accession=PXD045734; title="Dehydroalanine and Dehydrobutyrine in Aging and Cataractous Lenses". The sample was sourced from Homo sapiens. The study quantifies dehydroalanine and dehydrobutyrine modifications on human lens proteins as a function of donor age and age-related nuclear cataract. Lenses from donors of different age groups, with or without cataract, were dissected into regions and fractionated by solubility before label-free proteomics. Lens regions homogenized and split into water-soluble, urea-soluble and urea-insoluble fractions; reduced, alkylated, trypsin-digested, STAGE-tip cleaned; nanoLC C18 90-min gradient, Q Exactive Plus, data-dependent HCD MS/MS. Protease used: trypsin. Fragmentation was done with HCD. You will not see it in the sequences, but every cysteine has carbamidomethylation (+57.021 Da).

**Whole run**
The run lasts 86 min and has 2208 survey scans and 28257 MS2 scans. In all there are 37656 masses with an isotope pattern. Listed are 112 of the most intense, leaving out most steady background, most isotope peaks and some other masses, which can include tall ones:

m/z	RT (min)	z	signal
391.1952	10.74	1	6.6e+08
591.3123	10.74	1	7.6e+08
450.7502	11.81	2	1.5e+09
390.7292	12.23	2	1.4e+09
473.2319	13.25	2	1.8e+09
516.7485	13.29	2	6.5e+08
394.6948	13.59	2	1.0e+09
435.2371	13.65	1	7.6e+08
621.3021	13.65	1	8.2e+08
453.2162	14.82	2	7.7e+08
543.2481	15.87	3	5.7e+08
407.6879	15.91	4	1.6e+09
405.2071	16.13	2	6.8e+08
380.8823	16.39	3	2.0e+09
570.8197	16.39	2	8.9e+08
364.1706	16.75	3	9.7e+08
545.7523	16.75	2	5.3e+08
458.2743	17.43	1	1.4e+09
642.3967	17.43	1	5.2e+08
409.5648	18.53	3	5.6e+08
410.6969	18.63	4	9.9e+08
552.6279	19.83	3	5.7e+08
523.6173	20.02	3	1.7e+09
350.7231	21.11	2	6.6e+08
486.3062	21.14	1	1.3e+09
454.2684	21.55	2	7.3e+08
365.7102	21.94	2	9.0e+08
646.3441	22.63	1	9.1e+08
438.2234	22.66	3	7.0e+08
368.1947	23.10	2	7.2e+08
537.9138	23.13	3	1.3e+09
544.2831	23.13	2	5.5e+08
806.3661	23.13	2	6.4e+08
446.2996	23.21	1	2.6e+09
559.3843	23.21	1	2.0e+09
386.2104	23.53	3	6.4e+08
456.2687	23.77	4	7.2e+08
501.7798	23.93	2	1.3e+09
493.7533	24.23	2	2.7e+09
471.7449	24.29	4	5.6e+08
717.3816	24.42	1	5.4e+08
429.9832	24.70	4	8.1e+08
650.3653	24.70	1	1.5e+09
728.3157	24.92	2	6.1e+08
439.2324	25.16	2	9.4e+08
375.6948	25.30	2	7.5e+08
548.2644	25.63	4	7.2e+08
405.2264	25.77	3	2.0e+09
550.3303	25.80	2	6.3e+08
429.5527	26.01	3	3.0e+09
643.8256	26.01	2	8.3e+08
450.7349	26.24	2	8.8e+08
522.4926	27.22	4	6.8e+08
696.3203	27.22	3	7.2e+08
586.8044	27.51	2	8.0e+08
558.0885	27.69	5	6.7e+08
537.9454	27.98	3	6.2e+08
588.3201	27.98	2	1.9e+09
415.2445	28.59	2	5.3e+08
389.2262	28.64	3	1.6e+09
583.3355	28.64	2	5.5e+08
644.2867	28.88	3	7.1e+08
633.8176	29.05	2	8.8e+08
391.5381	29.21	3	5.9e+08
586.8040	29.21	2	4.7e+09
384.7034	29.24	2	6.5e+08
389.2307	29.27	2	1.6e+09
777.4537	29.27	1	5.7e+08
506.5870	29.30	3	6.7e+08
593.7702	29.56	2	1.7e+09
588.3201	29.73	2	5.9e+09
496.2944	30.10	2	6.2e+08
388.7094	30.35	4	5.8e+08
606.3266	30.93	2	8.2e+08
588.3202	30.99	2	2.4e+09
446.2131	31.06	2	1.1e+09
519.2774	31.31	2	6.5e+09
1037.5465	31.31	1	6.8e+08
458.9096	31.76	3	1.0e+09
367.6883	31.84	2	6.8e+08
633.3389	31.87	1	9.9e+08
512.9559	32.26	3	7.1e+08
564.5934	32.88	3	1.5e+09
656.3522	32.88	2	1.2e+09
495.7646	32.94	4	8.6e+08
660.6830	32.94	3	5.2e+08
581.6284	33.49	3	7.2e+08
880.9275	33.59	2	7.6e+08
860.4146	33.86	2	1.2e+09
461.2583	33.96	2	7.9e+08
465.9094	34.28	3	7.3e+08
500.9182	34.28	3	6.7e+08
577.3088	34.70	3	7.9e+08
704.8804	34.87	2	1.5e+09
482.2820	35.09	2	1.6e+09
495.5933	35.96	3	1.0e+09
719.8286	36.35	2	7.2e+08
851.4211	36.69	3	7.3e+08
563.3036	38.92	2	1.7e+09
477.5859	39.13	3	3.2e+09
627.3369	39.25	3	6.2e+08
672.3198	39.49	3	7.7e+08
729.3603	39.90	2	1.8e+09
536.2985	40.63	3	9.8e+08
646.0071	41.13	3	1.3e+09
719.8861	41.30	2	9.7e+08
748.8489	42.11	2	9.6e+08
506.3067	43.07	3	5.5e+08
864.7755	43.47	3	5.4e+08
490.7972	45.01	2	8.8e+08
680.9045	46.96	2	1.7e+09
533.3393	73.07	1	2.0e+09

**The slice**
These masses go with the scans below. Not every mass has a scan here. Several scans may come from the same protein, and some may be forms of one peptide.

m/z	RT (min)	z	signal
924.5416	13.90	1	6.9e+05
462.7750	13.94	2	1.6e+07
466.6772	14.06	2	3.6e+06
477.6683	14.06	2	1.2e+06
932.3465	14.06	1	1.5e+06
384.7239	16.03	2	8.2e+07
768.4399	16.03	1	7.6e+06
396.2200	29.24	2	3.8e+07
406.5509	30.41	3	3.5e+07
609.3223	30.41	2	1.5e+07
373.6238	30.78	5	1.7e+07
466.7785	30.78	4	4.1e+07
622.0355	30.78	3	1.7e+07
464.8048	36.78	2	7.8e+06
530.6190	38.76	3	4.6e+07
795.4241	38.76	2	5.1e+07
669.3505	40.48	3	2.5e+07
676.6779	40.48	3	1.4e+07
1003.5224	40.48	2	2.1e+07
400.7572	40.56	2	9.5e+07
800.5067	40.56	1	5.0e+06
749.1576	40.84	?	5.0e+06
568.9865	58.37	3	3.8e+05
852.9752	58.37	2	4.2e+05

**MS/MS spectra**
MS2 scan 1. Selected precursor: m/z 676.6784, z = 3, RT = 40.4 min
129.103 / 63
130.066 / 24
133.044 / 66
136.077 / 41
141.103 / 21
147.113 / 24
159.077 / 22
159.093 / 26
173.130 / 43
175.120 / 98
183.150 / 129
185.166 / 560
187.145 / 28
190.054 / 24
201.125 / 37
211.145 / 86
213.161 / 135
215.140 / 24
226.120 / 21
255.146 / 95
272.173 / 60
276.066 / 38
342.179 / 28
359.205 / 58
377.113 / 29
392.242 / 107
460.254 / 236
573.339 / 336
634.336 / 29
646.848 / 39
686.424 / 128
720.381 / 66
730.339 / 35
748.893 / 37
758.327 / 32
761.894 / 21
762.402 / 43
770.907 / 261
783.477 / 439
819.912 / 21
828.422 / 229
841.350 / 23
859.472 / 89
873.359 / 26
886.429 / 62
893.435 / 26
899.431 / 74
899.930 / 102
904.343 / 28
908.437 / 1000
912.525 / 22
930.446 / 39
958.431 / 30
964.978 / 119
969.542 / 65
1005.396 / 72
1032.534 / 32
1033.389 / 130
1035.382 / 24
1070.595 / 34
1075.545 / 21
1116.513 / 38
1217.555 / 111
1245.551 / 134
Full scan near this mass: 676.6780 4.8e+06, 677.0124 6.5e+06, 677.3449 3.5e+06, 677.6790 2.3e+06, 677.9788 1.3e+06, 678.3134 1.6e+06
Peptide: unassigned

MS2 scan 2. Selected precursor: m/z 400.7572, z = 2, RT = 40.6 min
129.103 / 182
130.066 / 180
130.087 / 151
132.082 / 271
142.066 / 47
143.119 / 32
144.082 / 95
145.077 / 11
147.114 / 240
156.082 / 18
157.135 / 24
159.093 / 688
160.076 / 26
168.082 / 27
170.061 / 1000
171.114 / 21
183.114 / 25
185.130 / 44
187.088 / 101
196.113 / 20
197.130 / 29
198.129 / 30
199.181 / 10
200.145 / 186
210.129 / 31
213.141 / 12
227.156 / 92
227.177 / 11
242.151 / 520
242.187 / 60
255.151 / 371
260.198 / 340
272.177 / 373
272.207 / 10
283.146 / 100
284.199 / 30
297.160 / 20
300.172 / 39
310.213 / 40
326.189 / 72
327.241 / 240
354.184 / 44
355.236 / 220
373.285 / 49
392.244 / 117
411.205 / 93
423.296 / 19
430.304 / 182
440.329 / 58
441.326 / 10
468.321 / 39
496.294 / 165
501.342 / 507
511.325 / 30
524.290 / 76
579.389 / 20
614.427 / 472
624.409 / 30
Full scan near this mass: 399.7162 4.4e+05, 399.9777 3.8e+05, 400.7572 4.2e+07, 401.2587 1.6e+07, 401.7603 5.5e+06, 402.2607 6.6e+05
Peptide: WLAGLLK - secure
Labelled peaks:
147.11  y1
260.20  y2
373.29  y3
430.30  y4
501.34  y5
614.43  y6
300.17  b2
129.10  y1-18
130.09  y1-17
242.19  y2-18
272.18  a2
392.24  p-17^2+
242.15  int LAG
284.20  int GLL
355.24  int LAGL
159.09  imm W

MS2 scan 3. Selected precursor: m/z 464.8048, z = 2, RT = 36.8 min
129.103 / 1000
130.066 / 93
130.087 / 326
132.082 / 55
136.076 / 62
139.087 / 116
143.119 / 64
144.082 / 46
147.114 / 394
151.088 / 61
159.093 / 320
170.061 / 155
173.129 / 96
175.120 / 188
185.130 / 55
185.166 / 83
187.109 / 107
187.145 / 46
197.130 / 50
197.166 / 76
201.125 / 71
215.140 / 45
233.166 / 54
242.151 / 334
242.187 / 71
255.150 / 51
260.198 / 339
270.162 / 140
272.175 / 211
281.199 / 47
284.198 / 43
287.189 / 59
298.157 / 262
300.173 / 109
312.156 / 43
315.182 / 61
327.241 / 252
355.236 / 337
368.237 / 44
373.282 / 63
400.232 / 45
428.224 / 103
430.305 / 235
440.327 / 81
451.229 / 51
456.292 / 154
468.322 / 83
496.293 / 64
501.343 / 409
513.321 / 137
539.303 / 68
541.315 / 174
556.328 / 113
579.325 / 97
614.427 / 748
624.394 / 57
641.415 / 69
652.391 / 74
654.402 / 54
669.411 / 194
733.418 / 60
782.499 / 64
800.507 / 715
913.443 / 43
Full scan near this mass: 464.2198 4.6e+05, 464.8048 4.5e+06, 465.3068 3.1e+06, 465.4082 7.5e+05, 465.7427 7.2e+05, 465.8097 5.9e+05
Against scan 2, this peptide measures about 128.10 Da heavier. The peaks in common include that scan's y1, y2, y3, y4, y5 and y6.
Peptide: KWLAGLLK - secure
Labelled peaks:
147.11  y1
260.20  y2
373.28  y3
430.31  y4
501.34  y5
614.43  y6
800.51  y7
315.18  b2
556.33  b5
669.41  b6
782.50  b7
129.10  y1-18
130.09  y1-17
242.19  y2-18
298.16  b2-17
539.30  b5-17
652.39  b6-17
287.19  a2
641.42  a6
456.29  p-17^2+
185.13  int LA
242.15  int LAG
272.18  int WL-28
284.20  int GLL
300.17  int WL
355.24  int LAGL
159.09  imm W

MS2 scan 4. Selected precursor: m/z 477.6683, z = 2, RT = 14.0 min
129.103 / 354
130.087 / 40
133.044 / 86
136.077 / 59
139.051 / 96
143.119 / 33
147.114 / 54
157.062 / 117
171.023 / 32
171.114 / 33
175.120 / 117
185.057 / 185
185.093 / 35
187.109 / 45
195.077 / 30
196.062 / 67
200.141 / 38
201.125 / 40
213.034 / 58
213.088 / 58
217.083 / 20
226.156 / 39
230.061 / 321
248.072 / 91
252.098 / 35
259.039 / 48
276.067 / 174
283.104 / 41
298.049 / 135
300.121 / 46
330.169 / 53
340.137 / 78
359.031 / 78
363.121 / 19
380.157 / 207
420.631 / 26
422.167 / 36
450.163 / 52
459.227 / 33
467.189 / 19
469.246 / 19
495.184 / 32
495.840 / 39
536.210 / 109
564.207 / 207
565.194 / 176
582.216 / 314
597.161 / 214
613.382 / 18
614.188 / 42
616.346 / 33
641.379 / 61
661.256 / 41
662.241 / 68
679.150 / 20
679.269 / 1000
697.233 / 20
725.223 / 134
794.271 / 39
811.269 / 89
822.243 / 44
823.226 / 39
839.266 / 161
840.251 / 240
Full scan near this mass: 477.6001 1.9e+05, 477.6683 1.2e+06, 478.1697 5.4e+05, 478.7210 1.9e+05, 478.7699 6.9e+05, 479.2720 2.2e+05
Peptide: CDPSDQNP with a sodium ion in place of a proton (+21.982 Da) (unlocalised) - probable
Labelled peaks:
495.18  y4
582.22  y5
679.27  y6
276.07  b2
597.16  b5
725.22  b6
839.27  b7
213.09  y2-17
564.21  y5-18
565.19  y5-17
661.26  y6-18
662.24  y6-17
822.24  b7-17
133.04  a1
248.07  a2
811.27  a7
185.09  int PS
300.12  int DPS
450.16  int PSD(na)Q

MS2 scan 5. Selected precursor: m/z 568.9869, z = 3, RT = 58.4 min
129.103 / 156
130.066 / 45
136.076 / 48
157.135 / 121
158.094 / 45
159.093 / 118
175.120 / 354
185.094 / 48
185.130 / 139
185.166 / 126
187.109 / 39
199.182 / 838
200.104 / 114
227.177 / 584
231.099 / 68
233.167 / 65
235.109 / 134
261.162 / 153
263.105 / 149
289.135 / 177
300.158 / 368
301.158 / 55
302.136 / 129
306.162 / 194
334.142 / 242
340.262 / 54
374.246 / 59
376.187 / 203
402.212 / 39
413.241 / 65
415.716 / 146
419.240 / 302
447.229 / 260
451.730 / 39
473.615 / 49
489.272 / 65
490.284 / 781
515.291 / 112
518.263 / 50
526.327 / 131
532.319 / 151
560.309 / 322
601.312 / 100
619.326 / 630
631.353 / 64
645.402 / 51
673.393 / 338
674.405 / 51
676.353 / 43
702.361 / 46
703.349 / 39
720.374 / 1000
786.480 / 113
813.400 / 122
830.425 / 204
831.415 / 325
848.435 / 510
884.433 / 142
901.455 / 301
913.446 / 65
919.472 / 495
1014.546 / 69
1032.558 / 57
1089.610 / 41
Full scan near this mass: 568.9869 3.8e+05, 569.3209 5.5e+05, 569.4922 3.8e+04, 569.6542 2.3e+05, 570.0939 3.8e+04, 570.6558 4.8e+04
Peptide: ILLAN(deam)FLAQTEALMR - secure
Labelled peaks:
175.12  y1
306.16  y2
490.28  y4
619.33  y5
720.37  y6
848.44  y7
919.47  y8
1032.56  y9
227.18  b2
340.26  b3
526.33  b5
673.39  b6
786.48  b7
158.09  y1-17
289.14  y2-17
601.31  y5-18
702.36  y6-18
703.35  y6-17
830.43  y7-18
831.42  y7-17
415.72  y7-18^2+
901.46  y8-18
451.73  y8-17^2+
1014.55  y9-18
199.18  a2
645.40  a6
157.14  int LA-28
185.13  int LA
200.10  int AQ
231.10  int TE
233.17  int FL-28
235.11  int N(deam)F-28
261.16  int FL
263.11  int N(deam)F
300.16  int LAN(deam)
302.14  int TEA
334.14  int AN(deam)F
376.19  int N(deam)FL
413.24  int LLAN(deam)
447.23  int LAN(deam)F

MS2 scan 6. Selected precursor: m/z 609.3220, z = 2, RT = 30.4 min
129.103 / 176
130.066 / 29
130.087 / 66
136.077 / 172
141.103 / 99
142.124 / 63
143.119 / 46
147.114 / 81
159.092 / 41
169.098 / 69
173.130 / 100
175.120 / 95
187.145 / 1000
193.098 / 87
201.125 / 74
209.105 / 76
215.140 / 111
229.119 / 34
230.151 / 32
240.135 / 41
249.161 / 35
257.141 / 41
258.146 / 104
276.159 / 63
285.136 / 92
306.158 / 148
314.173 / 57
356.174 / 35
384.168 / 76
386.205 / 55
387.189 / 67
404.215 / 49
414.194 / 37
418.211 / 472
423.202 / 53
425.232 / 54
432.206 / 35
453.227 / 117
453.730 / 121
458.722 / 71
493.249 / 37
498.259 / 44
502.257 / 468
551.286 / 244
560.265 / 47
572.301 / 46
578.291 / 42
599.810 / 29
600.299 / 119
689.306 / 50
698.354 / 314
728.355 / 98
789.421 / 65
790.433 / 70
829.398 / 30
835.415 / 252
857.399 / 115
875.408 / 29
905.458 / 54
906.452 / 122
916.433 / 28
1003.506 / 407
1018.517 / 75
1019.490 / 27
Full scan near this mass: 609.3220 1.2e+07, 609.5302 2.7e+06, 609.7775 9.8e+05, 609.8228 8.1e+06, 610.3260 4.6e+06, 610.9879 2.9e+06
Peptide: TIPAHFFQEK - secure
Labelled peaks:
147.11  y1
276.16  y2
404.22  y3
551.29  y4
698.35  y5
835.42  y6
418.21  y6^2+
906.45  y7
453.73  y7^2+
1003.51  y8
502.26  y8^2+
215.14  b2
129.10  y1-18
130.09  y1-17
258.15  y2-18
386.21  y3-18
387.19  y3-17
493.25  y8-18^2+
187.15  a2
141.10  int PA-28
169.10  int PA
209.11  int AH
257.14  int HF-28
285.14  int HF
306.16  int PAH
356.17  int AHF
423.20  int FFQ
432.21  int HFF
453.23  int PAHF
560.27  int HFFQ
600.30  int PAHFF
728.36  int PAHFFQ

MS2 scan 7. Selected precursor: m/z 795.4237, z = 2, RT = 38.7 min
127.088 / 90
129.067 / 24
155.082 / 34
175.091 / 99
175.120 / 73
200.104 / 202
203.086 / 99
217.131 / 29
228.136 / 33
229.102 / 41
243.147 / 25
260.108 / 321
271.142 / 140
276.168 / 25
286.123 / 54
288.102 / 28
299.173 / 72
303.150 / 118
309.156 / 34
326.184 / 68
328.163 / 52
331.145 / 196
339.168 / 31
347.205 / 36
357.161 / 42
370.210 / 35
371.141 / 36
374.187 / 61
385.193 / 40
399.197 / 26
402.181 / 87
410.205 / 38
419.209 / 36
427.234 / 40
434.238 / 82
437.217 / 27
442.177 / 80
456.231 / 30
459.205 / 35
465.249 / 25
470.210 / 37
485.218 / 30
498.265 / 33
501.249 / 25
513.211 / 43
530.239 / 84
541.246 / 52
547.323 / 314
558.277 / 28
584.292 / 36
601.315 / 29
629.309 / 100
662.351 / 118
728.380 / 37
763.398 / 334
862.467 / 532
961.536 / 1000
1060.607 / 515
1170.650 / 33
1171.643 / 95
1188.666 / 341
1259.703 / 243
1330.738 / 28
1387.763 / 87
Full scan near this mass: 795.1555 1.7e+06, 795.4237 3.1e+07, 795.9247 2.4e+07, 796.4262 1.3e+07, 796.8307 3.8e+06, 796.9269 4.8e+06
Peptide: AMGAAQVVVTDLSATR - secure
Labelled peaks:
175.12  y1
276.17  y2
347.21  y3
434.24  y4
547.32  y5
662.35  y6
763.40  y7
862.47  y8
961.54  y9
1060.61  y10
1188.67  y11
1259.70  y12
1330.74  y13
1387.76  y14
203.09  b2
260.11  b3
331.15  b4
402.18  b5
530.24  b6
629.31  b7
728.38  b8
1170.65  y11-18
1171.64  y11-17
513.21  b6-17
175.09  a2
303.15  a4
374.19  a5
601.32  a7
129.07  int GA
200.10  int AQ
228.14  int QV
271.14  int AAQ
299.17  int AQV
328.16  int GAAQ
370.21  int AAQV

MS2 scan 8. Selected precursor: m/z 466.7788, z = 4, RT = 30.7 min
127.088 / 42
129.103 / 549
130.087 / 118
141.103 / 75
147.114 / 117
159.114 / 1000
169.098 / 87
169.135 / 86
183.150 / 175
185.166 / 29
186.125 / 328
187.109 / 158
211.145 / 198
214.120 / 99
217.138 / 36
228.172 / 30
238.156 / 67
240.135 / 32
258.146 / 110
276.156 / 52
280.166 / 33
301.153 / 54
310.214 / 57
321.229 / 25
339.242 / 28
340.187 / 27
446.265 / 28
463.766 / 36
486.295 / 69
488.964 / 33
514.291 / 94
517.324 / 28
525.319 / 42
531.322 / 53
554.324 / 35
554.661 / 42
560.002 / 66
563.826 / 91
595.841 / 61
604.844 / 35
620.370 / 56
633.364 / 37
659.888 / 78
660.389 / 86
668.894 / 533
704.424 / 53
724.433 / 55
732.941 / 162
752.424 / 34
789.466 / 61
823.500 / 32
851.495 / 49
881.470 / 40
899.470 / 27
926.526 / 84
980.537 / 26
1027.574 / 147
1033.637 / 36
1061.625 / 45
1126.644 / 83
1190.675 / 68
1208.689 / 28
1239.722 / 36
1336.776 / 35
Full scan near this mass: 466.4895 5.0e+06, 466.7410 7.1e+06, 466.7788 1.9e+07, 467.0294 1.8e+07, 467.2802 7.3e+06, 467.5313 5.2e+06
Peptide: SVNVKPLVTHRFPLEK - secure
Labelled peaks:
147.11  y1
276.16  y2
486.30  y4
633.36  y5
789.47  y6
926.53  y7
463.77  y7^2+
1027.57  y8
514.29  y8^2+
1126.64  y9
563.83  y9^2+
1239.72  y10
620.37  y10^2+
1336.78  y11
668.89  y11^2+
446.27  y11^3+
732.94  y12^2+
488.96  y12^3+
560.00  y14^3+
187.11  b2
301.15  b3
129.10  y1-18
130.09  y1-17
258.15  y2-18
659.89  y11-18^2+
724.43  y12-17^2+
169.10  b2-18
159.11  a2
183.15  int PL-28
186.13  int VN-28
211.15  int PL
214.12  int VN
228.17  int VK
310.21  int PLV
339.24  int KPL
340.19  int PLE
704.42  int PLVTHR
660.39  y11-18^2+ M+1

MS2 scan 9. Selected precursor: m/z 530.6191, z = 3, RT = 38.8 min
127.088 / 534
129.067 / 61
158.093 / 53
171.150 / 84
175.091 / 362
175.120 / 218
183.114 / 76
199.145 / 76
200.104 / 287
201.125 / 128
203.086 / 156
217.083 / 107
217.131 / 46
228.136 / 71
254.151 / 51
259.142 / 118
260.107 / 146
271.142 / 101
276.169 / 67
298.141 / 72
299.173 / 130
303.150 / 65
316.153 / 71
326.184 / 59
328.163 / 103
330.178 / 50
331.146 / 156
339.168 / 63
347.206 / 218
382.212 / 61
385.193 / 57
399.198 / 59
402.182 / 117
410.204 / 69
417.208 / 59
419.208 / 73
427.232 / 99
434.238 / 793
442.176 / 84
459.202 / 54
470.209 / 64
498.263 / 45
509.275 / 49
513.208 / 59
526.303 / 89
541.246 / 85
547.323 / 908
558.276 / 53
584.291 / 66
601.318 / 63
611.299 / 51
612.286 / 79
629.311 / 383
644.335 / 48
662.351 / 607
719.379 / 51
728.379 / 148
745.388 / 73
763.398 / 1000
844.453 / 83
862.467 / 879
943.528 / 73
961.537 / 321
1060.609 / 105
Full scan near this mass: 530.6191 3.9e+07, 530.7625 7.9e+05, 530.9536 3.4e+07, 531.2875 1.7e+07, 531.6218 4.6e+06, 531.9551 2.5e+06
The same neutral mass as scan 7, in a different charge state and at about the same time. The peaks in common include scan 7's y3, y4, y5, y6, y7, y8, y9 and y10.
Peptide: AMGAAQVVVTDLSATR - secure
Labelled peaks:
175.12  y1
276.17  y2
347.21  y3
434.24  y4
547.32  y5
662.35  y6
763.40  y7
862.47  y8
961.54  y9
1060.61  y10
203.09  b2
260.11  b3
331.15  b4
402.18  b5
629.31  b7
728.38  b8
158.09  y1-17
259.14  y2-17
330.18  y3-17
417.21  y4-17
644.34  y6-18
745.39  y7-18
844.45  y8-18
943.53  y9-18
611.30  b7-18
612.29  b7-17
175.09  a2
303.15  a4
601.32  a7
129.07  int GA
171.15  int VV-28
183.11  int VT-18
199.15  int VV
200.10  int AQ
201.13  int VT
217.08  int TD
228.14  int QV
271.14  int AAQ
298.14  int VTD-18
299.17  int AQV
316.15  int VTD
328.16  int GAAQ

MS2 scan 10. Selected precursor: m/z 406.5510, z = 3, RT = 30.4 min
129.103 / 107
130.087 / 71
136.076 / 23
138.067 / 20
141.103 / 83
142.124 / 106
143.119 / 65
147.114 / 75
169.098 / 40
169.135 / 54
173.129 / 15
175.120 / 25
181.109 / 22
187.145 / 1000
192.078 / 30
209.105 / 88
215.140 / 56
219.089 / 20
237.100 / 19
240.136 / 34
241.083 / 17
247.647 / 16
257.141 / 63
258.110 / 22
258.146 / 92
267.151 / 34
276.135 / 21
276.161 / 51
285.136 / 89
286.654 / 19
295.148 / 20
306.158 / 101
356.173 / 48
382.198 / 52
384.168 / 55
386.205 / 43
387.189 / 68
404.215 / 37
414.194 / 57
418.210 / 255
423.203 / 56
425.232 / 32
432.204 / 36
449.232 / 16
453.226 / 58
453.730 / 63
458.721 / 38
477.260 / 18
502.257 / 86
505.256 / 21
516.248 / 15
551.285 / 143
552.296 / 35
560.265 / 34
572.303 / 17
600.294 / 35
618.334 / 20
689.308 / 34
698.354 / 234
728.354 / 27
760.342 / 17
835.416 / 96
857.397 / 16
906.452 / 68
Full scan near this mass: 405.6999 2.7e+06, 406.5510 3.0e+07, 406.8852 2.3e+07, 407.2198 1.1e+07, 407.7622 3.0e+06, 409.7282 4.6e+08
The same neutral mass as scan 6, at another charge and at about the same time. The peaks in common include scan 6's y3, y4, y5, y6, y6^2+, y7, y7^2+ and y8^2+.
Peptide: TIPAHFFQEK - secure
Labelled peaks:
147.11  y1
404.22  y3
551.29  y4
698.35  y5
835.42  y6
418.21  y6^2+
906.45  y7
453.73  y7^2+
502.26  y8^2+
215.14  b2
129.10  y1-18
130.09  y1-17
258.15  y2-18
386.21  y3-18
387.19  y3-17
187.15  a2
141.10  int PA-28
169.10  int PA
181.11  int AH-28
209.11  int AH
257.14  int HF-28
258.11  int QE
267.15  int FF-28
276.14  int FQ
285.14  int HF
295.15  int FF
306.16  int PAH
356.17  int AHF
423.20  int FFQ
432.20  int HFF
453.23  int PAHF
560.27  int HFFQ
600.29  int PAHFF
728.35  int PAHFFQ

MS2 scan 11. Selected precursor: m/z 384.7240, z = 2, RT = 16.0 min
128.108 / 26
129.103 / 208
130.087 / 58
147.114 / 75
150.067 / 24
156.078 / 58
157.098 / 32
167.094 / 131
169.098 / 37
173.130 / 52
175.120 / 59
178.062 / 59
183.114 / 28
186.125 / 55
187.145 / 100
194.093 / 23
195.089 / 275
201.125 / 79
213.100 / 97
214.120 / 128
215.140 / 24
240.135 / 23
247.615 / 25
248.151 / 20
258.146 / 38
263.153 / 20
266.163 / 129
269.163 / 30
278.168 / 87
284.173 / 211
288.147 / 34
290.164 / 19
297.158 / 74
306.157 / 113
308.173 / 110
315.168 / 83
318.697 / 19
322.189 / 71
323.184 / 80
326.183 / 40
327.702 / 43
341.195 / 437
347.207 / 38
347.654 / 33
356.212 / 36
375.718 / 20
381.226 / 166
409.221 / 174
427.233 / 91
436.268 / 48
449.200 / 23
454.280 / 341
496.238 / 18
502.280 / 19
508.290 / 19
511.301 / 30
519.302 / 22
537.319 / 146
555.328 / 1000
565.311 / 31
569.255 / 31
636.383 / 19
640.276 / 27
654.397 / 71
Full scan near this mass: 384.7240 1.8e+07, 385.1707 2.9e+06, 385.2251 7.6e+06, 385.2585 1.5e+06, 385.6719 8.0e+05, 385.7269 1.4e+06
Peptide: GGVTLGHK - secure
Labelled peaks:
147.11  y1
284.17  y2
341.20  y3
454.28  y4
555.33  y5
278.17  y5^2+
654.40  y6
327.70  y6^2+
356.21  y7^2+
214.12  b3
315.17  b4
129.10  y1-18
130.09  y1-17
266.16  y2-18
323.18  y3-18
436.27  y4-18
537.32  y5-18
269.16  y5-18^2+
636.38  y6-18
318.70  y6-18^2+
347.21  y7-18^2+
297.16  b4-18
186.13  a3
375.72  p-18^2+
157.10  int GV
167.09  int GH-28
173.13  int VT-28
183.11  int VT-18
187.15  int TL-28
195.09  int GH
201.13  int VT
215.14  int TL
240.14  int GVT-18
258.15  int GVT
308.17  int LGH
409.22  int TLGH

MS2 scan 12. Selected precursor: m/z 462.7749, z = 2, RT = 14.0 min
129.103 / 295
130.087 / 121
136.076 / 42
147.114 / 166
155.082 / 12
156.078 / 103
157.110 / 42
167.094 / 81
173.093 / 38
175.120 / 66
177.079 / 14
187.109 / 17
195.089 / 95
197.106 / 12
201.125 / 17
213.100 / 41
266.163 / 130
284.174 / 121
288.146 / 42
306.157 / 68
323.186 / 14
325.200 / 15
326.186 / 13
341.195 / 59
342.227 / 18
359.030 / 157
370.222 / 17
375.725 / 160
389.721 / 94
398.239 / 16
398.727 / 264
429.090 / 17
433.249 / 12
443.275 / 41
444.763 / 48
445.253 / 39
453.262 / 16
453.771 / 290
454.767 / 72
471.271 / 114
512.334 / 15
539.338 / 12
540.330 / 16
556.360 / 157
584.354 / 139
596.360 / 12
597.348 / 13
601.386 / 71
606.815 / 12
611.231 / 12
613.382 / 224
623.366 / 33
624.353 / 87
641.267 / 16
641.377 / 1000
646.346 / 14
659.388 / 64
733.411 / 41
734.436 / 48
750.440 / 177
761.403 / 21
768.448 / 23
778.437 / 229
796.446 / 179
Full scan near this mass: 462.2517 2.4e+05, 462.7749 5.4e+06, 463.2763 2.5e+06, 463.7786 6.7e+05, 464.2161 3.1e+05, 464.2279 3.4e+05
Relative to scan 11, the neutral mass is about 156.10 Da heavier. The peaks in common include that scan's y1, y2 and y3. Shifted by that mass: scan 11's b3 to 370.22 (b4 here), b4 to 471.27 (b5 here).
Peptide: RGGVTLGHK - secure
Labelled peaks:
147.11  y1
284.17  y2
341.20  y3
768.45  y8
370.22  b4
471.27  b5
584.35  b6
641.38  b7
778.44  b8
389.72  b8^2+
129.10  y1-18
130.09  y1-17
266.16  y2-18
323.19  y3-18
197.11  b2-17
453.26  b5-18
623.37  b7-18
624.35  b7-17
761.40  b8-17
342.23  a4
443.28  a5
556.36  a6
613.38  a7
750.44  a8
453.77  p-18^2+
167.09  int GH-28
195.09  int GH
201.13  int VT

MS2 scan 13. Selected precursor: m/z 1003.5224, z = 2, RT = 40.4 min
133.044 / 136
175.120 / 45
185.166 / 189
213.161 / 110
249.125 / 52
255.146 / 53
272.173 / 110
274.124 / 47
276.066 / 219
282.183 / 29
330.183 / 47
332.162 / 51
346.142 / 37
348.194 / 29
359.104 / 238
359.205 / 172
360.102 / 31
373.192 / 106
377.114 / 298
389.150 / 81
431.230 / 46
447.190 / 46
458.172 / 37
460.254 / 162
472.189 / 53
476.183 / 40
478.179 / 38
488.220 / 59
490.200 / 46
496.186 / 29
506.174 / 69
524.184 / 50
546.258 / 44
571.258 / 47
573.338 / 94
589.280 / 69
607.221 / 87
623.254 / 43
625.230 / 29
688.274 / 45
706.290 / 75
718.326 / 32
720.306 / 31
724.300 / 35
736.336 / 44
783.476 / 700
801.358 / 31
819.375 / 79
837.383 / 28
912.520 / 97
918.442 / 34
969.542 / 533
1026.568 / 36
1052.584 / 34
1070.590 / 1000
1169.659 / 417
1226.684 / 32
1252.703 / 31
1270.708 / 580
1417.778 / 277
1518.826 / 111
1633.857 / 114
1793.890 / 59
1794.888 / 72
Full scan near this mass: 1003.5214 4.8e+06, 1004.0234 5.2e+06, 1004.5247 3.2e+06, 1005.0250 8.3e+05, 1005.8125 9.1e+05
Peptide: VICDTFTVTGEPLLTSPR - secure
Labelled peaks:
175.12  y1
272.17  y2
359.21  y3
460.25  y4
573.34  y5
783.48  y7
912.52  y8
969.54  y9
1070.59  y10
1169.66  y11
1270.71  y12
1417.78  y13
1518.83  y14
1633.86  y15
1793.89  y16
213.16  b2
373.19  b3
488.22  b4
736.34  b6
837.38  b7
255.15  y2-17
1052.58  y10-18
1252.70  y12-18
571.26  b5-18
718.33  b6-18
819.38  b7-18
918.44  b8-18
185.17  a2
249.13  int TF
274.12  int IC
276.07  int CD
330.18  int FTV-18
348.19  int FTV
359.10  int CDT-18
377.11  int CDT
389.15  int ICD
490.20  int ICDT
524.18  int CDTF
133.04  imm C(cam)
1794.89  y16 M+1

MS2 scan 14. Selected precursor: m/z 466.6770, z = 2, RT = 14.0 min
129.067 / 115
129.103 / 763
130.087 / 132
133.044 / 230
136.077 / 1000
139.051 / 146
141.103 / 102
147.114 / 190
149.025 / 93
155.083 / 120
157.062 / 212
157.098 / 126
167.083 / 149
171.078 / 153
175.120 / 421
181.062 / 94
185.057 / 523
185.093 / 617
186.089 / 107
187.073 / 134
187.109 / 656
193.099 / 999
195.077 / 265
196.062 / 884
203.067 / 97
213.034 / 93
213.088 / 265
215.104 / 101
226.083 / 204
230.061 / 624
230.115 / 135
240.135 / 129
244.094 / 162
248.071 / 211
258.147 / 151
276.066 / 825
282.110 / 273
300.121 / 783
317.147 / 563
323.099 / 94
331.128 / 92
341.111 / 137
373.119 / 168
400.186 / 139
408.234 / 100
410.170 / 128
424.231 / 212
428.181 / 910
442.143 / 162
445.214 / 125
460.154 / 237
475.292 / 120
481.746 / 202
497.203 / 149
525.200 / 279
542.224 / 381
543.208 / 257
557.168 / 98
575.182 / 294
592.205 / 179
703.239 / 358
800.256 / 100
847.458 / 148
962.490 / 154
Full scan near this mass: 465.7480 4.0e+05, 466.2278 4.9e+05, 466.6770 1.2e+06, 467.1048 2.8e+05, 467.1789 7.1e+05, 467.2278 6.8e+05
Relative to scan 4, the neutral mass is about 21.98 Da lighter. Recurring here: that scan's b2. Shifted by that mass: scan 4's b5 to 575.18, b6 to 703.24.
Peptide: CDPSDQNP - probable
Labelled peaks:
230.12  y2
276.07  b2
373.12  b3
460.15  b4
575.18  b5
703.24  b6
213.09  y2-17
542.22  y5-18
543.21  y5-17
442.14  b4-18
557.17  b5-18
800.26  b7-17
133.04  a1
248.07  a2
282.11  int DPS-18
300.12  int DPS
331.13  int SDQ
428.18  int PSDQ

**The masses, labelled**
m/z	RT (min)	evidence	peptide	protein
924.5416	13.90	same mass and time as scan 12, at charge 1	RGGVTLGHK	SORD
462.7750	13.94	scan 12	RGGVTLGHK	SORD
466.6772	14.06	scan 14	CDPSDQNP	SORD
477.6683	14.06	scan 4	CDPSDQNP with a sodium ion in place of a proton (+21.982 Da); the site is not settled	SORD
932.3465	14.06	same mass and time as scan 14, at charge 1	CDPSDQNP	SORD
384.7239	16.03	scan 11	GGVTLGHK	SORD
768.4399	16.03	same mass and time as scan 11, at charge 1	GGVTLGHK	SORD
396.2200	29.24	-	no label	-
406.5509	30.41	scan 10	TIPAHFFQEK	LGSN
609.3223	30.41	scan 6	TIPAHFFQEK	LGSN
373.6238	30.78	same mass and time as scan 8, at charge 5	SVNVKPLVTHRFPLEK	SORD
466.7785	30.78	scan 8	SVNVKPLVTHRFPLEK	SORD
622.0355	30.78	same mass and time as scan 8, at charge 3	SVNVKPLVTHRFPLEK	SORD
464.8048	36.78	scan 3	KWLAGLLK	LGSN
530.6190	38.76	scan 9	AMGAAQVVVTDLSATR	SORD
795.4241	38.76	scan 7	AMGAAQVVVTDLSATR	SORD
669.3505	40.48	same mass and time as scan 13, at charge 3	VICDTFTVTGEPLLTSPR	LGSN
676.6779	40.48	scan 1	no label	-
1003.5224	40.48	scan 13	VICDTFTVTGEPLLTSPR	LGSN
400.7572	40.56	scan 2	WLAGLLK	LGSN
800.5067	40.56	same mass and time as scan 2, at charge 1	WLAGLLK	LGSN
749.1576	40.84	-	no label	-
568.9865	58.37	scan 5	ILLAN(deam)FLAQTEALMR	GPI
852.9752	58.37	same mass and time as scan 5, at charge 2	ILLAN(deam)FLAQTEALMR	GPI

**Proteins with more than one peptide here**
- Scans 2, 3, 6, 10 and 13: 4 peptides of Lengsin (LGSN, Q5TDP6). These scans cover residues 103-112, 168-185 and 343-350 of its 509 residues.
- Scans 4, 7, 8, 9, 11, 12 and 14: 5 peptides of Sorbitol dehydrogenase (SORD, Q00796). These scans cover residues 167-175, 194-209, 315-330 and 350-357 of its 357 residues.